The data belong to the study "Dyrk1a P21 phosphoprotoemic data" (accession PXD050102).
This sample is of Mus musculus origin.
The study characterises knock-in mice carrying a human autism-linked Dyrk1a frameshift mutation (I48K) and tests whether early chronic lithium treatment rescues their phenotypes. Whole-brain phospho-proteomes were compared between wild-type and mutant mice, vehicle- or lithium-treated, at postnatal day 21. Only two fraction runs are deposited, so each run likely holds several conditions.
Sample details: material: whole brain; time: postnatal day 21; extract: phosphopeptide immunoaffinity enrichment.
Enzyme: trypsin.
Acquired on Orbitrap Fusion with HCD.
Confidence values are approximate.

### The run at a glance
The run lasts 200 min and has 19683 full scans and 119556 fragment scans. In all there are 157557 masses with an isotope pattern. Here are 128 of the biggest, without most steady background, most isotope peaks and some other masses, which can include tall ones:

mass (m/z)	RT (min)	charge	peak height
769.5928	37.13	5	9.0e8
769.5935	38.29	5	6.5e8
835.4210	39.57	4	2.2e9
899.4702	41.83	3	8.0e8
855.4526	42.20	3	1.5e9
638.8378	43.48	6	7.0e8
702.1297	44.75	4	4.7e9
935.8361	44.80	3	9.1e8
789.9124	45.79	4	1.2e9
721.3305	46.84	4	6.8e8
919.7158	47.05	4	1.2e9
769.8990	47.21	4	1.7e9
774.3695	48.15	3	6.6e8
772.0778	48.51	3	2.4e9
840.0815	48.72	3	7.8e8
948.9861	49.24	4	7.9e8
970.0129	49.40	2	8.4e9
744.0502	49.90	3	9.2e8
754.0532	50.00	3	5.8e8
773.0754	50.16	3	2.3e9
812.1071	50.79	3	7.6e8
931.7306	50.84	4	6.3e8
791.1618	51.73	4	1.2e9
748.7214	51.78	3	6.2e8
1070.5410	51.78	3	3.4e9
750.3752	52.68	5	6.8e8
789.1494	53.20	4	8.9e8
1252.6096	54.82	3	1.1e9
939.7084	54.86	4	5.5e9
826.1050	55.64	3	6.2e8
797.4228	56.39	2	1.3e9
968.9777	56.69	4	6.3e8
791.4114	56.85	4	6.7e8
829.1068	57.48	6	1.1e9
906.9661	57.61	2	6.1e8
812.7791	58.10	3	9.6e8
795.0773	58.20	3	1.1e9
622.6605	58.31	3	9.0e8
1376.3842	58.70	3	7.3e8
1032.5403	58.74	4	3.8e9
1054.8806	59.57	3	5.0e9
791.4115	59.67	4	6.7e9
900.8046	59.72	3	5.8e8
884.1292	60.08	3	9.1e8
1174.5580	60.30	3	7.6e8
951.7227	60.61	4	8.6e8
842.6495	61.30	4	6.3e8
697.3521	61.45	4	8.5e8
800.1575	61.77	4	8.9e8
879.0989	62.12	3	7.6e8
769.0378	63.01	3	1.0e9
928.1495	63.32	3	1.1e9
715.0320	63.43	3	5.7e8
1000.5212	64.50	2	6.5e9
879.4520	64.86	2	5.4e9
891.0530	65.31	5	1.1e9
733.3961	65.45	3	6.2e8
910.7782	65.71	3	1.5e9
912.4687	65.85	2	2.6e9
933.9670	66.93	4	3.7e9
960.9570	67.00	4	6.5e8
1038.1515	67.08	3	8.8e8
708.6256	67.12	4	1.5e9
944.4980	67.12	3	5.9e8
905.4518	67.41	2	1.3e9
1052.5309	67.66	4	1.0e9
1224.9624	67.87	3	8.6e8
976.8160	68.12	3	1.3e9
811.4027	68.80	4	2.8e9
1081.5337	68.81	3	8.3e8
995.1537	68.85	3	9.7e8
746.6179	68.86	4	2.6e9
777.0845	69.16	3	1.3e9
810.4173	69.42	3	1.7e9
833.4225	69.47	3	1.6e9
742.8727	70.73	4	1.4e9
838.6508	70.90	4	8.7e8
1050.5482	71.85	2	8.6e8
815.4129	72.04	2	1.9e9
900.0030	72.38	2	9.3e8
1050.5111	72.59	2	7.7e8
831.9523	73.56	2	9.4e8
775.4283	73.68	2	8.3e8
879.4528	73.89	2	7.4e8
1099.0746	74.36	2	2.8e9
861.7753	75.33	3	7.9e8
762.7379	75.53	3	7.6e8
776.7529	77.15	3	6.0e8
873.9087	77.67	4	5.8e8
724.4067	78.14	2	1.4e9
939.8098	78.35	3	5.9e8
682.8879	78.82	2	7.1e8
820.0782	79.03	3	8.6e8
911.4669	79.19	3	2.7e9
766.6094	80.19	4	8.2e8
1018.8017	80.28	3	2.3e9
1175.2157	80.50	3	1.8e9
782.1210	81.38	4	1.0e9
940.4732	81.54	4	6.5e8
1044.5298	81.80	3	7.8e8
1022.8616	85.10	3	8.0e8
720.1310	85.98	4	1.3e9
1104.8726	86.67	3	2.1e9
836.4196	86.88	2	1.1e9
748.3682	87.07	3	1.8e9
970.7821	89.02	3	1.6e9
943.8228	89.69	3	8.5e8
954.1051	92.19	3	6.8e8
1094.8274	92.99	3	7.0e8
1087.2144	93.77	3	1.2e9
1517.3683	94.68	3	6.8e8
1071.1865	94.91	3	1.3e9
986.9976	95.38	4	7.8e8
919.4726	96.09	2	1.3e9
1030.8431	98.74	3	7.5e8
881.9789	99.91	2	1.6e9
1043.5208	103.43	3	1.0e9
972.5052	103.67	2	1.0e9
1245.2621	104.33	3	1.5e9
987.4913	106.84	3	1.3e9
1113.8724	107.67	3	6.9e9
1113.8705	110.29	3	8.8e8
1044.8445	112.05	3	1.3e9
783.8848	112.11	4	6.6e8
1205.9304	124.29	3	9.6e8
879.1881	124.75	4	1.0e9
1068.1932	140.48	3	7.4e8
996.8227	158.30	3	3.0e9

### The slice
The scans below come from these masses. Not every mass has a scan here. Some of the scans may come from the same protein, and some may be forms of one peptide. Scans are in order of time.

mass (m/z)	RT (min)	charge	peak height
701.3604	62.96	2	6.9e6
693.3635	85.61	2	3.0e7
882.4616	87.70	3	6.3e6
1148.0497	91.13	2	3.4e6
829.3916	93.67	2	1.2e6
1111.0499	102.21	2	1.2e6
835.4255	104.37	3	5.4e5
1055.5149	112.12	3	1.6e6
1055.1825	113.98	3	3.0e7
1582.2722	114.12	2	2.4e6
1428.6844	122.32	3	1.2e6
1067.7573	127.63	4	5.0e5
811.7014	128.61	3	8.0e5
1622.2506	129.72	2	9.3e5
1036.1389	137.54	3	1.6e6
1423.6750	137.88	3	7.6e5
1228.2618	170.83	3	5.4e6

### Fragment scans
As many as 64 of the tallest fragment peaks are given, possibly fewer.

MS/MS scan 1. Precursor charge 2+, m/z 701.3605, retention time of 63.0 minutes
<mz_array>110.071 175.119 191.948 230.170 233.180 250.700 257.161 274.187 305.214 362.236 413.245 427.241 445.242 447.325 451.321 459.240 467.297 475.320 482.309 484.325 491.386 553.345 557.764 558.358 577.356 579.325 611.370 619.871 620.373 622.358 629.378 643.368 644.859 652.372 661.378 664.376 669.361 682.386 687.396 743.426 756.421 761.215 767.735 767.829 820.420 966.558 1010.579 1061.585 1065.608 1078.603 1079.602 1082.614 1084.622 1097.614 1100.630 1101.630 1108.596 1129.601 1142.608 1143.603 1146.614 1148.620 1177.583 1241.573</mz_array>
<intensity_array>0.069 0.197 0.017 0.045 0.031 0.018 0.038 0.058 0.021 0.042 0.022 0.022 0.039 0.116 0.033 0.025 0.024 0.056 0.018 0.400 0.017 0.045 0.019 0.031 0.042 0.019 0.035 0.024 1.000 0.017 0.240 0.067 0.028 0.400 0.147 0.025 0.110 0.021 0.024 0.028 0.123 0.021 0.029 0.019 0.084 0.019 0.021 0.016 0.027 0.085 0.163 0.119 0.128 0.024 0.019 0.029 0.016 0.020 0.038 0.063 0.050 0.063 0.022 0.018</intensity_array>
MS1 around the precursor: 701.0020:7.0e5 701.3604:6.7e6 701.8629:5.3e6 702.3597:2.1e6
Plausible peptides: {"[+304.2071]-GIM[+15.9949]ES[+79.9663]PIVR": "99%"}
From: MAGUK p55 subfamily member 2 (Mpp2, Q9WV34)
Annotated peaks: y1 = 175.119; y2 = 274.187; y4 = 484.325; b1 = 362.236; b2 = 475.320; b3 = 622.358; y2-NH3 = 257.161; y4-NH3 = 467.297; y5-H3PO4 = 553.345; y6-H3PO4 = 682.386; b3-CH4SO = 558.358; b4-CH4SO = 687.396; b5-H3PO4 = 820.420; a2 = 447.325; prec-H3PO4++ = 652.372; prec-CH4SO++ = 669.361; tag ion = 305.214

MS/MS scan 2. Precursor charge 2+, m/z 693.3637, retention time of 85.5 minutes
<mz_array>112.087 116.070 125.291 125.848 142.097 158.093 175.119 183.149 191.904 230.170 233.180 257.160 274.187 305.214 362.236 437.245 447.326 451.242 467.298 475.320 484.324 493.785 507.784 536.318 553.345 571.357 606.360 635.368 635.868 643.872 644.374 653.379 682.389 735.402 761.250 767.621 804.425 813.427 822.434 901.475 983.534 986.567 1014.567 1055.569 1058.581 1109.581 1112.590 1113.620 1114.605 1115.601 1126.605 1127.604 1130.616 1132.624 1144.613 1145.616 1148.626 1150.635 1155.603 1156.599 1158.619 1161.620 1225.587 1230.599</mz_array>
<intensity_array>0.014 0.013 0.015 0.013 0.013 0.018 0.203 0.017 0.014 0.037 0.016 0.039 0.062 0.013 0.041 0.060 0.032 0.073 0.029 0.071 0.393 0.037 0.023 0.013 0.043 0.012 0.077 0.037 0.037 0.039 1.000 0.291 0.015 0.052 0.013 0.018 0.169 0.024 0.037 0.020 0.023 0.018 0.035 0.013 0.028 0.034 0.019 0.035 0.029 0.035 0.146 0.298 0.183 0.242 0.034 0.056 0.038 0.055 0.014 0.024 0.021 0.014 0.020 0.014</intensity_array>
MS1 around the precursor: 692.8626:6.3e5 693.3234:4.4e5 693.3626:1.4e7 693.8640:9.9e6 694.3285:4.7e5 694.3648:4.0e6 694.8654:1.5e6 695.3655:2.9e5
Compared with scan 1, this peptide measures about 15.99 Da lighter. Recurring here: that scan's b1, b2, y1, y2 and y4. Moved by the same mass: scan 1's b3 to 606.360.
Plausible peptides: {"[+304.2071]-GIMES[+79.9663]PIVR": "99%"}
From: MAGUK p55 subfamily member 2 (Mpp2, Q9WV34)
Annotated peaks: y1 = 175.119; y2 = 274.187; y4 = 484.324; b1 = 362.236; b2 = 475.320; b3 = 606.360; b4 = 735.402; y1-NH3 = 158.093; y2-NH3 = 257.160; y4-NH3 = 467.298; y5-H3PO4 = 553.345; y6-H3PO4 = 682.389; y7-H3PO4 = 813.427; b5-H3PO4 = 804.425; b6-H3PO4 = 901.475; b7-H3PO4 = 1014.567; b8-H3PO4 = 1113.620; a2 = 447.326; prec-H3PO4++ = 644.374; R-NH3 immonium = 112.087; tag ion = 305.214

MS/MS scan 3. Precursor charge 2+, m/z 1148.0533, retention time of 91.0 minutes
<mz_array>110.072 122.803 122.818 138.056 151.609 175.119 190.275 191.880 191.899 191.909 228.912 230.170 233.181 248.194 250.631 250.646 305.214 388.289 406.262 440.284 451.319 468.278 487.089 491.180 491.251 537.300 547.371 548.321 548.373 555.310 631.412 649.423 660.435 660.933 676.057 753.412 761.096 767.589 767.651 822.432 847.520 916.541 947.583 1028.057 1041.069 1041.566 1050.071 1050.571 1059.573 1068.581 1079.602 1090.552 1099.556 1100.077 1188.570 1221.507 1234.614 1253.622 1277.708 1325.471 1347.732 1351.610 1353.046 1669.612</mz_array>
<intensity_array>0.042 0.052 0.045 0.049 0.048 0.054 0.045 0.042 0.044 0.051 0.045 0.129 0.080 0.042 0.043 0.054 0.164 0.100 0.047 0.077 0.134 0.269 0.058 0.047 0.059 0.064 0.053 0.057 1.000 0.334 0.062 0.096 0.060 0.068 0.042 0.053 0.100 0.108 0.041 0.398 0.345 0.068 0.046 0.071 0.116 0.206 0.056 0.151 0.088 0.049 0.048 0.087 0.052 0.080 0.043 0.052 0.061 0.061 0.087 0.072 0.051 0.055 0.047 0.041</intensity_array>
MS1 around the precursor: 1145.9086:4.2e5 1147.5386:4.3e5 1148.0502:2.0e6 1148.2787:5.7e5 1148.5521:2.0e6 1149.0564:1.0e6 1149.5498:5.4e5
Plausible peptides: {"[+304.2071]-YSPTS[+79.9663]PTYS[+79.9663]PTTPK[+304.2071]": "98%"}
From: DNA-directed RNA polymerase II subunit RPB1 (Polr2a, P08775)
Annotated peaks: y1 = 451.319; y2 = 548.373; y3 = 649.423; y5 = 847.520; b1 = 468.278; b2 = 555.310; b4 = 753.412; y3-H2O = 631.412; y6-H3PO4 = 916.541; y7-H3PO4 = 1079.602; y9-H3PO4 = 1277.708; b2-H2O = 537.300; b5-H3PO4 = 822.432; a1 = 440.284; tag ion = 305.214

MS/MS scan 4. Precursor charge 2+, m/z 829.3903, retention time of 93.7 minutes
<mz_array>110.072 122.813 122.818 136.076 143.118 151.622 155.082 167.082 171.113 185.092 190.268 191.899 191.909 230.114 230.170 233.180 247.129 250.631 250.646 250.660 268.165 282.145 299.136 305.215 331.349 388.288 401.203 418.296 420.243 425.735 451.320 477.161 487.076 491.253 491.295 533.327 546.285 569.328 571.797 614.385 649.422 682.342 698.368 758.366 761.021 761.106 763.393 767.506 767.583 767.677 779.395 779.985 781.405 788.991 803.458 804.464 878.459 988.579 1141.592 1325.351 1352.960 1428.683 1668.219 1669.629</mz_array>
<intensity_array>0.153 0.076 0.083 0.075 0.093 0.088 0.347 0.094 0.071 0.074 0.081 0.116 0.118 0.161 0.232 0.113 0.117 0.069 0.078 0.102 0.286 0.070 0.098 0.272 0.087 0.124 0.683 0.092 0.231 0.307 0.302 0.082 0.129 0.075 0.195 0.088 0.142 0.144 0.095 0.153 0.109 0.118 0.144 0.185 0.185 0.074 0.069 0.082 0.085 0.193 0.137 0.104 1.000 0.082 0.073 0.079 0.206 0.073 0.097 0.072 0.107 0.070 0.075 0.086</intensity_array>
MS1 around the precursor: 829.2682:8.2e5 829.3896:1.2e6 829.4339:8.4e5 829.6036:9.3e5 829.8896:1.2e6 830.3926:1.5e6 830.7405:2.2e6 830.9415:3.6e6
Plausible peptides: {"[+304.2071]-TYET[+79.9663]PPPSPGLD": "99%"}
From: MAGUK p55 subfamily member 2 (Mpp2, Q9WV34)
Annotated peaks: y2 = 247.129; y4 = 401.203; y7 = 682.342; y8 = 779.395; b2 = 569.328; b3 = 698.368; b4-H3PO4 = 781.405; b5-H3PO4 = 878.459; internal PGL = 268.165; internal PPS = 282.145; Y immonium = 136.076; tag ion = 305.215

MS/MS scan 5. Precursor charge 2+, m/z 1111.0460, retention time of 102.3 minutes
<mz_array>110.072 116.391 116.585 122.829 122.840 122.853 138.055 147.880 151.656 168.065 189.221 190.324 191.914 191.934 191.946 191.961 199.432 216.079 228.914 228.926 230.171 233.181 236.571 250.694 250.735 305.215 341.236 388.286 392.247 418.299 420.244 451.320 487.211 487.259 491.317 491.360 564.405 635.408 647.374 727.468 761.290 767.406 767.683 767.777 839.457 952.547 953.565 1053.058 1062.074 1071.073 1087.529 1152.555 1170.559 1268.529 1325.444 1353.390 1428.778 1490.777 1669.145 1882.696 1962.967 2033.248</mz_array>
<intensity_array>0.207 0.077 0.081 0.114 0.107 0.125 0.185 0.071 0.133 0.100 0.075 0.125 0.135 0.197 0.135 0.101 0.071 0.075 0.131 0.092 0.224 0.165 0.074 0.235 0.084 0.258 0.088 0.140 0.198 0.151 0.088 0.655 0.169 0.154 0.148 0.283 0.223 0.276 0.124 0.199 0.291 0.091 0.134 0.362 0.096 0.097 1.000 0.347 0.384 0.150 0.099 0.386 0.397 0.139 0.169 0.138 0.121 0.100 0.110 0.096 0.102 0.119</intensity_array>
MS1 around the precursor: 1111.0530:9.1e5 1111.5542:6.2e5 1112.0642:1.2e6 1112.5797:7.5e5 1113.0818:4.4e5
Plausible peptides: {"[+304.2071]-SVSSSSS[+79.9663]FDPEYIK[+304.2071]": "30%", "[+304.2071]-SVSS[+79.9663]SSSFDPEYIK[+304.2071]": "25%", "[+304.2071]-SVS[+79.9663]SSSSFDPEYIK[+304.2071]": "15%", "[+304.2071]-SVSSS[+79.9663]SSFDPEYIK[+304.2071]": "15%"}
From: Rho GTPase-activating protein 29 (Arhgap29, Q8CGF1)
Annotated peaks (top candidate): y1 = 451.320; y2 = 564.405; y3 = 727.468; y5 = 953.565; b1 = 392.247; b2 = 491.317; b9 = 1268.529; b4-H2O = 647.374; b9-H3PO4 = 1170.559; prec-H3PO4++ = 1062.074; tag ion = 305.215

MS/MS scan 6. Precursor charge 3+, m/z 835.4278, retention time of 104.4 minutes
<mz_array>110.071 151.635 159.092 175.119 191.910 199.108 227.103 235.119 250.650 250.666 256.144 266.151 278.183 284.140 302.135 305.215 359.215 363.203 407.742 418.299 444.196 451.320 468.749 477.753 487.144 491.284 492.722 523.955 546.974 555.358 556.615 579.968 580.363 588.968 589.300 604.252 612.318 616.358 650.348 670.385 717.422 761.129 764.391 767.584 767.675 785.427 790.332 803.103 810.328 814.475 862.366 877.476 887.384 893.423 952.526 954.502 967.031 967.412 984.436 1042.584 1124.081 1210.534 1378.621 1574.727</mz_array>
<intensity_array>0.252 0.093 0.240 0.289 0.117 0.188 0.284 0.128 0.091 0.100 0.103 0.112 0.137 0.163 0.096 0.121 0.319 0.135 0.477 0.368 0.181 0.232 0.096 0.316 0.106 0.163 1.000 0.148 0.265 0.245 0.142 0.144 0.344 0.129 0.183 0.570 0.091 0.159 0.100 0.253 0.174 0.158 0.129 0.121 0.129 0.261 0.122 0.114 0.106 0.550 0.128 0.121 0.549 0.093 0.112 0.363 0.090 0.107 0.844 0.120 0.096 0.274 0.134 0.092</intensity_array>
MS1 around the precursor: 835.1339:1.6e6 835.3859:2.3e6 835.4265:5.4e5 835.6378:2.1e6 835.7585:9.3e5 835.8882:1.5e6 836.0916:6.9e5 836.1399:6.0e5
Plausible peptides: {"[+304.2071]-S[+79.9663]FENISVDSVDLPHEK[+304.2071]": "99%"}
From: Rho GTPase-activating protein 29 (Arhgap29, Q8CGF1)
Annotated peaks: y1 = 451.320; y2 = 580.363; y3 = 717.422; y3++ = 359.215; y4 = 814.475; y4++ = 407.742; y6 = 1042.584; b4 = 862.366; b3-H3PO4 = 650.348; b4-H3PO4 = 764.391; b5-H3PO4 = 877.476; internal SVD = 302.135; H immonium = 110.071; tag ion = 305.215

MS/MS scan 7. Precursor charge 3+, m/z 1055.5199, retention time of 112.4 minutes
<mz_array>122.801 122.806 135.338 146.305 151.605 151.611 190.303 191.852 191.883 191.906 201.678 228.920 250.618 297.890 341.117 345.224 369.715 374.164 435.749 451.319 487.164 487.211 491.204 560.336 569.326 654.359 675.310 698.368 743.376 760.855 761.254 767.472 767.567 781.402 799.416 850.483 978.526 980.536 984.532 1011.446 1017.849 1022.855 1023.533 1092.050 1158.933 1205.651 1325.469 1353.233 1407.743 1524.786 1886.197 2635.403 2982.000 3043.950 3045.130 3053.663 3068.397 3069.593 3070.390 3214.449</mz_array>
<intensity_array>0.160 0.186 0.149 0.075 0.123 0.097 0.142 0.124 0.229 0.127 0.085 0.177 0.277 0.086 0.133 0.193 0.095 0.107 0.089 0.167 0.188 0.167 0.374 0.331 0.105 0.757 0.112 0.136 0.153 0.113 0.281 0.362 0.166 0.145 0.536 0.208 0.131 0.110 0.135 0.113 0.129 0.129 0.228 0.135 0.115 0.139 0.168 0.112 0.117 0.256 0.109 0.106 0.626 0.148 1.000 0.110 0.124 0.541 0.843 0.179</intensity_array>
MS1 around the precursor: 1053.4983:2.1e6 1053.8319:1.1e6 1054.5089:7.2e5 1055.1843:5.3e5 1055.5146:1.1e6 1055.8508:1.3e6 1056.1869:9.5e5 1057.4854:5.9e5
Plausible peptides: {"[+304.2071]-TYETPPPS[+79.9663]PGLDPTFSNQPVPPDAVR picked at isotope +1": "85%"}
From: MAGUK p55 subfamily member 2 (Mpp2, Q9WV34)
Annotated peaks: y3 = 345.224; y6 = 654.359; y8 = 850.483; y9 = 978.526; y14 = 1524.786; b2 = 569.326; b3 = 698.368; b4 = 799.416; b4-H2O = 781.402

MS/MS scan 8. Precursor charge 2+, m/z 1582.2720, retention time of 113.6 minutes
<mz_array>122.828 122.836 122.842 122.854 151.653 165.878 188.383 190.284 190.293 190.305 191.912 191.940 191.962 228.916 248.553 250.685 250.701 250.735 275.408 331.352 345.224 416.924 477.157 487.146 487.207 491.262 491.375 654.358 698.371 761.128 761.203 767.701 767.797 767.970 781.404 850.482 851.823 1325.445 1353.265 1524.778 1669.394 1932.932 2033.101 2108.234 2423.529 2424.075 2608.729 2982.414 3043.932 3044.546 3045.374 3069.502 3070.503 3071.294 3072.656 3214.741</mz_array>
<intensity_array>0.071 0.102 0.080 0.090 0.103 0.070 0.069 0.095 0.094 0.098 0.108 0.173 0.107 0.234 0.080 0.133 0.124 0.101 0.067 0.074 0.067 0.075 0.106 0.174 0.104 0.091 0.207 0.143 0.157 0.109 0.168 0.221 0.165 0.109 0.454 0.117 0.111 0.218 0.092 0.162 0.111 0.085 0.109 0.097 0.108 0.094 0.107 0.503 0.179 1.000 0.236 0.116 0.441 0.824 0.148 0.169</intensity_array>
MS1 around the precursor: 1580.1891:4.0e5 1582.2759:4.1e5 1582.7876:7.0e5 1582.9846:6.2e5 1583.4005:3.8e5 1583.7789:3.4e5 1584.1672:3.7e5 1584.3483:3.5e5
Plausible peptides: {"[+304.2071]-TYET[+79.9663]PPPSPGLDPTFSNQPVPPDAVR": "55%", "[+304.2071]-TYETPPPS[+79.9663]PGLDPTFSNQPVPPDAVR": "5%"}
From: MAGUK p55 subfamily member 2 (Mpp2, Q9WV34), if the peptide is right
Annotated peaks (top candidate): y3 = 345.224; y6 = 654.358; y8 = 850.482; y14 = 1524.778; b3 = 698.371; b4-H3PO4 = 781.404

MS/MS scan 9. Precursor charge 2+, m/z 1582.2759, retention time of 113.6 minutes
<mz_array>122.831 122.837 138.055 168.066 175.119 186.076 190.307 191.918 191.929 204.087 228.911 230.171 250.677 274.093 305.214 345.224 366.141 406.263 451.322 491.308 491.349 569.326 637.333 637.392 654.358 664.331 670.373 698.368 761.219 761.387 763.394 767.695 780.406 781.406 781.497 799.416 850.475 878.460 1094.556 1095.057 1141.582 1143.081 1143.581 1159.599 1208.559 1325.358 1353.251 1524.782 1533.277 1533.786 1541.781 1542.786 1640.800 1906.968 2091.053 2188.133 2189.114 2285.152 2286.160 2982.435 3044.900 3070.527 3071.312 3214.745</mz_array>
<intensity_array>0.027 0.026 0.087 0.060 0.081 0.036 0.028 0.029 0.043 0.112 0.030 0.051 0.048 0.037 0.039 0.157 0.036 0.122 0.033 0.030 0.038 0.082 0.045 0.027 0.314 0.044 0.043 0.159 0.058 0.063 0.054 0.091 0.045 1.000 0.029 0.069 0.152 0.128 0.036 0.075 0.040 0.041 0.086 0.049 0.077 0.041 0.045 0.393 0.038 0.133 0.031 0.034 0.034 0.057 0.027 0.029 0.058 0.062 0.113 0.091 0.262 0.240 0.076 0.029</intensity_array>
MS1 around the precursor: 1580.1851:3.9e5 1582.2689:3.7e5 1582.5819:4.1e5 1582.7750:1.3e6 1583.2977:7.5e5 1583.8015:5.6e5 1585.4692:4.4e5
Compared with scan 4, this peptide measures about 1505.77 Da heavier. Shared peaks include scan 4's b2 and b3. Shifted by that mass: that scan's y4 to 1906.968 (y18 here), y8 to 2285.152 (y22 here).
Plausible peptides: {"[+304.2071]-TYET[+79.9663]PPPSPGLDPTFSNQPVPPDAVR": "90%"}
From: MAGUK p55 subfamily member 2 (Mpp2, Q9WV34)
Annotated peaks: y1 = 175.119; y3 = 345.224; y6 = 654.358; y8 = 850.475; y14 = 1524.782; y18 = 1906.968; y20 = 2091.053; y21++ = 1094.556; y22 = 2285.152; y22++ = 1143.081; b1 = 406.263; b2 = 569.326; b3 = 698.368; y6-NH3 = 637.333; b4-H3PO4 = 781.406; b5-H3PO4 = 878.460; b8-H3PO4 = 1159.599; b12-H3PO4 = 1541.781; a3 = 670.373; prec-H3PO4++ = 1533.277; tag ion = 305.214; y21++ 13C = 1095.057; y22++ 13C = 1143.581; prec-H3PO4++ 13C = 1533.786; b12-H3PO4 13C = 1542.786; y22 13C = 2286.160

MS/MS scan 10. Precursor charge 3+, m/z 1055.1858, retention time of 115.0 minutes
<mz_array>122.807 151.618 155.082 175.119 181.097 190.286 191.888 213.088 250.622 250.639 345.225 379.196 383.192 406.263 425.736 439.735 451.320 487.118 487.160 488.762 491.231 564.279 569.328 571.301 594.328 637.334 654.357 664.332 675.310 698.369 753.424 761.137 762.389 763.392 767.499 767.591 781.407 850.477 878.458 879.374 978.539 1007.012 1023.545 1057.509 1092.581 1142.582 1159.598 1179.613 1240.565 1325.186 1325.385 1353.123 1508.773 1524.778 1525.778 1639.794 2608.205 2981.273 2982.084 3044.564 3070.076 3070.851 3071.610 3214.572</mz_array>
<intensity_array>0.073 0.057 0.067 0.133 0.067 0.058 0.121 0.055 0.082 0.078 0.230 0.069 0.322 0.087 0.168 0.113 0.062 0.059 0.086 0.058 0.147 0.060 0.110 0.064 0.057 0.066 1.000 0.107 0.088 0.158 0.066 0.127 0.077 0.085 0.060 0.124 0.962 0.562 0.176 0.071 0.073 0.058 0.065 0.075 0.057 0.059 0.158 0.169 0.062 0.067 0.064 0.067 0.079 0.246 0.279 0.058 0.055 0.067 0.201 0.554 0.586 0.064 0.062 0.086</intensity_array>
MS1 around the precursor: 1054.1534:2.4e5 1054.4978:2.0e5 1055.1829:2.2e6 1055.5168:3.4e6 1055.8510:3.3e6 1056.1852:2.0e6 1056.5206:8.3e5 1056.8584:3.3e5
Same neutral mass as scan 9, in a different charge state. The peaks in common include that scan's b1, b2, b3, y1, y3, y6, y8 and y14.
Plausible peptides: {"[+304.2071]-TYET[+79.9663]PPPSPGLDPTFSNQPVPPDAVR": "99%"}
From: MAGUK p55 subfamily member 2 (Mpp2, Q9WV34)
Annotated peaks: y1 = 175.119; y3 = 345.225; y6 = 654.357; y7 = 753.424; y8 = 850.477; y9 = 978.539; y10 = 1092.581; y11 = 1179.613; y14 = 1524.778; y15 = 1639.794; b1 = 406.263; b2 = 569.328; b3 = 698.369; b4 = 879.374; y6-NH3 = 637.334; b4-H3PO4 = 781.407; b5-H3PO4 = 878.458; b8-H3PO4 = 1159.598; internal PG = 155.082; internal DP = 213.088; internal PPPS = 379.196; internal PGLD = 383.192; internal PTFSNQ = 675.310; y14 13C = 1525.778

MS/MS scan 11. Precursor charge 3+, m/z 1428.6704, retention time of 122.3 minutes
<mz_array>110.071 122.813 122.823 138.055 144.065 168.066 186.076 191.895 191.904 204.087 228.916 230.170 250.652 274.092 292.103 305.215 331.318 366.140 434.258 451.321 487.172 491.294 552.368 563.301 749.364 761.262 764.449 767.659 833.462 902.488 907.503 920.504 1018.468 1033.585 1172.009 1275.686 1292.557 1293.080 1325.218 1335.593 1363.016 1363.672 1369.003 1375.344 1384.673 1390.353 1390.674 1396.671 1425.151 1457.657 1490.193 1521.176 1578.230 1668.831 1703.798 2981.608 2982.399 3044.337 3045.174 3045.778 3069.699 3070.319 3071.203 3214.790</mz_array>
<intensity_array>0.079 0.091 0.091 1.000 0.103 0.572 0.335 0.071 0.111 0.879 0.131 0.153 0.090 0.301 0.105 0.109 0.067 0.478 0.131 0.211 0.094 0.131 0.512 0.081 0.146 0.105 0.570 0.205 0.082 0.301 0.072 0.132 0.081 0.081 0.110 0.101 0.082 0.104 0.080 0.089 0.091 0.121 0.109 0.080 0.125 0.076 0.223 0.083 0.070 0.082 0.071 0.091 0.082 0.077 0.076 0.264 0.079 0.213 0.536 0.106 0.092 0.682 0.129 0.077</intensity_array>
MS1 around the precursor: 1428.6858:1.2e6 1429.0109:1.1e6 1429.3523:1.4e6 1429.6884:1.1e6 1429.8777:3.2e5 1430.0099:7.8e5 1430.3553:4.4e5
Plausible peptides: {"[+304.2071]-EEGEGM[+15.9949]ETTDSESVSSAGTHIQSLEQLLSS[+79.9663]PDTK[+304.2071]": "85%", "[+304.2071]-EEGEGM[+15.9949]ETTDSESVSSAGTHIQSLEQLLS[+79.9663]SPDTK[+304.2071]": "5%"}
From: GRIP and coiled-coil domain-containing protein 2 (Gcc2, Q8CHG3)
Annotated peaks (top candidate): y1 = 451.321; y2 = 552.368; y4 = 764.449; b1 = 434.258; b2 = 563.301; b4 = 749.364; b23++ = 1335.593; y6-H3PO4 = 920.504; y7-H3PO4 = 1033.585; b7-CH4SO = 1018.468; H immonium = 110.071; tag ion = 305.215

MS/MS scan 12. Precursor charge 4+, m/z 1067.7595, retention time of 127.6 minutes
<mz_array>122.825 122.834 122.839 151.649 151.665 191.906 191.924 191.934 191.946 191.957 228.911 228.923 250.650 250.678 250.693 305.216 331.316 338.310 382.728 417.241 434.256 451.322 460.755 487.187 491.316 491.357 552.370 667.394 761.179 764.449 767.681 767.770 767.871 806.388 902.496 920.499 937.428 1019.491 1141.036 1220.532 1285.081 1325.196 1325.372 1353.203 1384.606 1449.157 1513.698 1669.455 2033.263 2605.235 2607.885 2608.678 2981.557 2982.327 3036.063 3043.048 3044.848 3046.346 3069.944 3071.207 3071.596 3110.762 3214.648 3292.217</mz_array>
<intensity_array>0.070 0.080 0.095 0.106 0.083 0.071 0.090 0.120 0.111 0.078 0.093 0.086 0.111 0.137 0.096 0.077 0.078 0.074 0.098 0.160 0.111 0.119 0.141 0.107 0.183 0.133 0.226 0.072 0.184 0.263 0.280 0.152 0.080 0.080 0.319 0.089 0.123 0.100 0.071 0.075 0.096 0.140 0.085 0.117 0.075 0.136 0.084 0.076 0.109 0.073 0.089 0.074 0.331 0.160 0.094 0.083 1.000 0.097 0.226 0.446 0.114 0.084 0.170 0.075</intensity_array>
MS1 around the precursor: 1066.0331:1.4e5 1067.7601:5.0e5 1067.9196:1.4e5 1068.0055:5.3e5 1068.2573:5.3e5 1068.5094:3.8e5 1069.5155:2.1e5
Compared with scan 11, this peptide measures about 15.98 Da lighter. The peaks in common include scan 11's b1, y1, y2 and y4.
Plausible peptides: {"[+304.2071]-EEGEGMETTDSESVSSAGTHIQSLEQLLSS[+79.9663]PDTK[+304.2071]": "85%"}
From: GRIP and coiled-coil domain-containing protein 2 (Gcc2, Q8CHG3)
Annotated peaks: y1 = 451.322; y2 = 552.370; y3 = 667.394; y4 = 764.449; y4++ = 382.728; b1 = 434.256; b5 = 806.388; b6 = 937.428; y5-H3PO4++ = 417.241; y6-H3PO4 = 920.499; y6-H3PO4++ = 460.755; tag ion = 305.216

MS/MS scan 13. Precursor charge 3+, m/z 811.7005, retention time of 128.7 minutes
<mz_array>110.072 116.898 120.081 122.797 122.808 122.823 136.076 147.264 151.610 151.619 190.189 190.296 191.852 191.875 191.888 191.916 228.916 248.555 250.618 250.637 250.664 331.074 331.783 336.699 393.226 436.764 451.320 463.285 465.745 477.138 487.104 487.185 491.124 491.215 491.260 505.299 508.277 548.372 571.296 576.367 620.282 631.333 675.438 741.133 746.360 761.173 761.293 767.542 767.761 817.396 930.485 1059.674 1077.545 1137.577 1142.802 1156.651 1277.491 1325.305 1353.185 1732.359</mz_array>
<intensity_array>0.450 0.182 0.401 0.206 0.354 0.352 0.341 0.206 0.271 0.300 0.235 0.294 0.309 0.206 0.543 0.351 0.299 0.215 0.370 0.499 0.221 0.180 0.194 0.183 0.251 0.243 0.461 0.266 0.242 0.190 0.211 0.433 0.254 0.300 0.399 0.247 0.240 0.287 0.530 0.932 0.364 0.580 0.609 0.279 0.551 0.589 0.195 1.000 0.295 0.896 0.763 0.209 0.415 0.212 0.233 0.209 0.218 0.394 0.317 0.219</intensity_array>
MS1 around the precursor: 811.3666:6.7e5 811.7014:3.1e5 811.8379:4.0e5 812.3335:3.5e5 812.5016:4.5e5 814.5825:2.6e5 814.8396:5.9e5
Plausible peptides: {"[+304.2071]-ASLVS[+79.9663]S[+79.9663]SDGSFLADTHFAR picked at isotope +1": "25%", "[+304.2071]-ASLVSS[+79.9663]S[+79.9663]DGSFLADTHFAR picked at isotope +1": "20%", "[+304.2071]-ASLVS[+79.9663]SS[+79.9663]DGSFLADTHFAR picked at isotope +1": "20%", "[+304.2071]-ASLVSS[+79.9663]SDGS[+79.9663]FLADTHFAR picked at isotope +1": "10%"}
From: Roundabout homolog 4 (Robo4, Q8C310), if the peptide is right
Annotated peaks (top candidate): y3 = 393.226; y5 = 631.333; y6 = 746.360; y7 = 817.396; y8 = 930.485; y8++ = 465.745; y9 = 1077.545; b2 = 463.285; b3 = 576.367; b4 = 675.438; a3 = 548.372; H immonium = 110.072; F immonium = 120.081

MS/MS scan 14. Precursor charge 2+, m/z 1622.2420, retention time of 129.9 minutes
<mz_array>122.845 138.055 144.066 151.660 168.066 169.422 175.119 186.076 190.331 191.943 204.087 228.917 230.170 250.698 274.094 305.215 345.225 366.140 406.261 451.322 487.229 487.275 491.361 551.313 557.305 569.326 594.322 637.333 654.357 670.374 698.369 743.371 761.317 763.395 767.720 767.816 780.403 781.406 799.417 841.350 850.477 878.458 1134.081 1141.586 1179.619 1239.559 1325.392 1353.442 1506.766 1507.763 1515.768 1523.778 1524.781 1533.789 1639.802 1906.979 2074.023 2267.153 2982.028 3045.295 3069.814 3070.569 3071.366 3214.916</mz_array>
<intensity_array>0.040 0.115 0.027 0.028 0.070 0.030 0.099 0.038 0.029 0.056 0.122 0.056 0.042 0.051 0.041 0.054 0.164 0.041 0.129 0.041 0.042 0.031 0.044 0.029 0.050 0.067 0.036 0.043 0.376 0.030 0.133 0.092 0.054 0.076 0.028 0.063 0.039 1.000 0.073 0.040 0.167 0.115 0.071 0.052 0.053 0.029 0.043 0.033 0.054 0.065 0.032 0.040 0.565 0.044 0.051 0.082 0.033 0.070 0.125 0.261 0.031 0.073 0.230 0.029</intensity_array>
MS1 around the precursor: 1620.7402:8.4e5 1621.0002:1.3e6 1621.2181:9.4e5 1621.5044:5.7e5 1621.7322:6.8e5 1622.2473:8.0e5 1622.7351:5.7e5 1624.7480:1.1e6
Against scan 9, the neutral mass is about 79.93 Da heavier. Shared peaks include that scan's b2, b3, y1, y3, y6, y8, y14 and y18.
Plausible peptides: {"[+304.2071]-TYET[+79.9663]PPPS[+79.9663]PGLDPTFSNQPVPPDAVR": "90%"}
From: MAGUK p55 subfamily member 2 (Mpp2, Q9WV34)
Annotated peaks: y1 = 175.119; y3 = 345.225; y5 = 557.305; y6 = 654.357; y8 = 850.477; y11 = 1179.619; y14 = 1524.781; y15 = 1639.802; y18 = 1906.979; b1 = 406.261; b2 = 569.326; b3 = 698.369; y6-NH3 = 637.333; y14-H2O = 1506.766; y14-NH3 = 1507.763; y22-H3PO4 = 2267.153; y22-H3PO4++ = 1134.081; b2-H2O = 551.313; b4-H3PO4 = 781.406; b5-H3PO4 = 878.458; b8-H3PO4 = 1239.559; a3 = 670.374; tag ion = 305.215

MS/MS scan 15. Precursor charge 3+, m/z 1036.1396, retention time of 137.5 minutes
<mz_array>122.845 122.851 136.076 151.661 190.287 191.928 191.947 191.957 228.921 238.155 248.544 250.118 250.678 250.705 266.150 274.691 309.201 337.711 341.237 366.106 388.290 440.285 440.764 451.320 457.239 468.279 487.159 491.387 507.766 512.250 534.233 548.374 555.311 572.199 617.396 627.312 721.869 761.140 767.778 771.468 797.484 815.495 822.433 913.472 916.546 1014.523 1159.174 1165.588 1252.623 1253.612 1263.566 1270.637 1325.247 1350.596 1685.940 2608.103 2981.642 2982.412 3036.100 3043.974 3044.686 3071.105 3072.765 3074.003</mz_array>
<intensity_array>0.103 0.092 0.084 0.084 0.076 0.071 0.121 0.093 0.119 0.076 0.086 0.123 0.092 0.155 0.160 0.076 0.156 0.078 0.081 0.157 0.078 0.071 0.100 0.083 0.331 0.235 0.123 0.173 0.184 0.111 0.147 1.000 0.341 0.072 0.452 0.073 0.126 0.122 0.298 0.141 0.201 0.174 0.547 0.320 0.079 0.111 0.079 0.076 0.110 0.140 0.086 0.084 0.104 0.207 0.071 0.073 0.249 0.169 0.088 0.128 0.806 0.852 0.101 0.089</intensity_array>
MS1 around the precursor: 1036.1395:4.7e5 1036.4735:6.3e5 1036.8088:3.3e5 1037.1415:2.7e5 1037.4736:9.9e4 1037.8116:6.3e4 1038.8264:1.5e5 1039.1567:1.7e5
Plausible peptides: {"[+304.2071]-YSPTS[+79.9663]PTYSPTS[+79.9663]PVYTPTS[+79.9663]PK[+304.2071]": "65%", "[+304.2071]-YSPT[+79.9663]SPTYSPTS[+79.9663]PVYTPTS[+79.9663]PK[+304.2071]": "10%", "[+304.2071]-YSPTS[+79.9663]PTYSPTSPVY[+79.9663]TPTS[+79.9663]PK[+304.2071]": "5%", "[+304.2071]-YSPTS[+79.9663]PTYS[+79.9663]PTSPVYTPTS[+79.9663]PK[+304.2071]": "5%"}
From: DNA-directed RNA polymerase II subunit RPB1 (Polr2a, P08775)
Annotated peaks (top candidate): y1 = 451.320; y2 = 548.374; y2++ = 274.691; y5 = 913.472; y5++ = 457.239; y6 = 1014.523; y6++ = 507.766; b1 = 468.279; b2 = 555.311; y3-H3PO4 = 617.396; y3-H3PO4++ = 309.201; y5-H3PO4 = 815.495; y6-H3PO4 = 916.546; y10-H3PO4++ = 721.869; b5-H3PO4 = 822.433; b8-H2O = 1263.566; b9-H3PO4 = 1270.637; b9-H2O = 1350.596; a1 = 440.285; internal PTS[+79.9663] = 366.106; Y immonium = 136.076

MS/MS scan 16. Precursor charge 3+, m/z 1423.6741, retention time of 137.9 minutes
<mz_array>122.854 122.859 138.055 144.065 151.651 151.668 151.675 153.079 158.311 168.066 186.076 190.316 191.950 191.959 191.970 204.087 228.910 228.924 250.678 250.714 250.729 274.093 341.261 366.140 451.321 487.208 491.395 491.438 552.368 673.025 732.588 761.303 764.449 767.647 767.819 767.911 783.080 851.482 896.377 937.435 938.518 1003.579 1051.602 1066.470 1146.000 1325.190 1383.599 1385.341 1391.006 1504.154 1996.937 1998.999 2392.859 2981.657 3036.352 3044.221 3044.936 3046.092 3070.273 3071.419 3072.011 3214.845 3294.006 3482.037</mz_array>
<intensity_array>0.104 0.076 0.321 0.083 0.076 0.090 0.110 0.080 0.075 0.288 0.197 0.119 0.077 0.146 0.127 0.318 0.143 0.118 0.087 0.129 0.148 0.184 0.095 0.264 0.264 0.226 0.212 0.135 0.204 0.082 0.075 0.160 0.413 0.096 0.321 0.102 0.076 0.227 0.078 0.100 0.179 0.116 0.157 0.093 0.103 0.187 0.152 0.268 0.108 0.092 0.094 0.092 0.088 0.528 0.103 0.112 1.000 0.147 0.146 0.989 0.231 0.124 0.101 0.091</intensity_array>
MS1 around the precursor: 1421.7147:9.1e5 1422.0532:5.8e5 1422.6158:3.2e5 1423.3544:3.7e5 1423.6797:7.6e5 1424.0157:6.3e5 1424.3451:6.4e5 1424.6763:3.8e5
Plausible peptides: {"[+304.2071]-EEGEGMETTDSESVSSAGTHIQS[+79.9663]LEQLLSSPDTK[+304.2071] picked at isotope +1": "20%", "[+304.2071]-EEGEGMETTDSES[+79.9663]VSSAGTHIQSLEQLLSSPDTK[+304.2071] picked at isotope +1": "15%", "[+304.2071]-EEGEGMETTDSESVS[+79.9663]SAGTHIQSLEQLLSSPDTK[+304.2071] picked at isotope +1": "15%", "[+304.2071]-EEGEGMETTDSESVSS[+79.9663]AGTHIQSLEQLLSSPDTK[+304.2071] picked at isotope +1": "15%"}
From: GRIP and coiled-coil domain-containing protein 2 (Gcc2, Q8CHG3), if the peptide is right
Annotated peaks (top candidate): y1 = 451.321; y2 = 552.368; y4 = 764.449; y5 = 851.482; y6 = 938.518; y7 = 1051.602; b6 = 937.435; b7 = 1066.470; b10 = 1383.599

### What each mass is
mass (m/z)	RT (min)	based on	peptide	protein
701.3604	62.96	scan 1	[+304.2071]-GIM[+15.9949]ES[+79.9663]PIVR	Mpp2
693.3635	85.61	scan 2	[+304.2071]-GIMES[+79.9663]PIVR	Mpp2
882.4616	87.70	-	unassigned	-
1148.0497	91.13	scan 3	[+304.2071]-YSPTS[+79.9663]PTYS[+79.9663]PTTPK[+304.2071]	Polr2a
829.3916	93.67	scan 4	[+304.2071]-TYET[+79.9663]PPPSPGLD	Mpp2
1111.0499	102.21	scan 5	[+304.2071]-SVSSSSS[+79.9663]FDPEYIK[+304.2071] (site uncertain)	Arhgap29
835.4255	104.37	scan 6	[+304.2071]-S[+79.9663]FENISVDSVDLPHEK[+304.2071]	Arhgap29
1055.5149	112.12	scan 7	[+304.2071]-TYETPPPS[+79.9663]PGLDPTFSNQPVPPDAVR picked at isotope +1	Mpp2
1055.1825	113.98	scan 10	[+304.2071]-TYET[+79.9663]PPPSPGLDPTFSNQPVPPDAVR	Mpp2
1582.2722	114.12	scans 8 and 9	[+304.2071]-TYET[+79.9663]PPPSPGLDPTFSNQPVPPDAVR	Mpp2
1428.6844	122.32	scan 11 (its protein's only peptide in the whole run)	[+304.2071]-EEGEGM[+15.9949]ETTDSESVSSAGTHIQSLEQLLSS[+79.9663]PDTK[+304.2071] (site uncertain)	Gcc2 (rests on one peptide)
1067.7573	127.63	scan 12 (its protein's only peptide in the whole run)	[+304.2071]-EEGEGMETTDSESVSSAGTHIQSLEQLLSS[+79.9663]PDTK[+304.2071]	Gcc2 (rests on one peptide)
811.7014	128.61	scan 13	[+304.2071]-ASLVS[+79.9663]S[+79.9663]SDGSFLADTHFAR picked at isotope +1 (only a guess)	Robo4, if the peptide is right
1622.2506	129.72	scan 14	[+304.2071]-TYET[+79.9663]PPPS[+79.9663]PGLDPTFSNQPVPPDAVR	Mpp2
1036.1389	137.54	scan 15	[+304.2071]-YSPTS[+79.9663]PTYSPTS[+79.9663]PVYTPTS[+79.9663]PK[+304.2071] (site uncertain)	Polr2a
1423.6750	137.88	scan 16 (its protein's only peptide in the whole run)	[+304.2071]-EEGEGMETTDSESVSSAGTHIQS[+79.9663]LEQLLSSPDTK[+304.2071] picked at isotope +1 (only a guess)	Gcc2, if the peptide is right (rests on one peptide)
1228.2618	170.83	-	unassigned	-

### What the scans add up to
- Scans 1, 2, 4, 7, 9, 10 and 14: 3 peptides of MAGUK p55 subfamily member 2 (Mpp2, Q9WV34). These scans cover residues 38-46 and 114-139 of its 552 residues. Scan 8 may belong here too.
- Scans 3 and 15: 2 peptides of DNA-directed RNA polymerase II subunit RPB1 (Polr2a, P08775). These scans cover residues 1874-1908 of its 1970 residues.
- Scans 5 and 6: 2 peptides of Rho GTPase-activating protein 29 (Arhgap29, Q8CGF1). These scans cover residues 33-46 and 171-186 of its 1266 residues.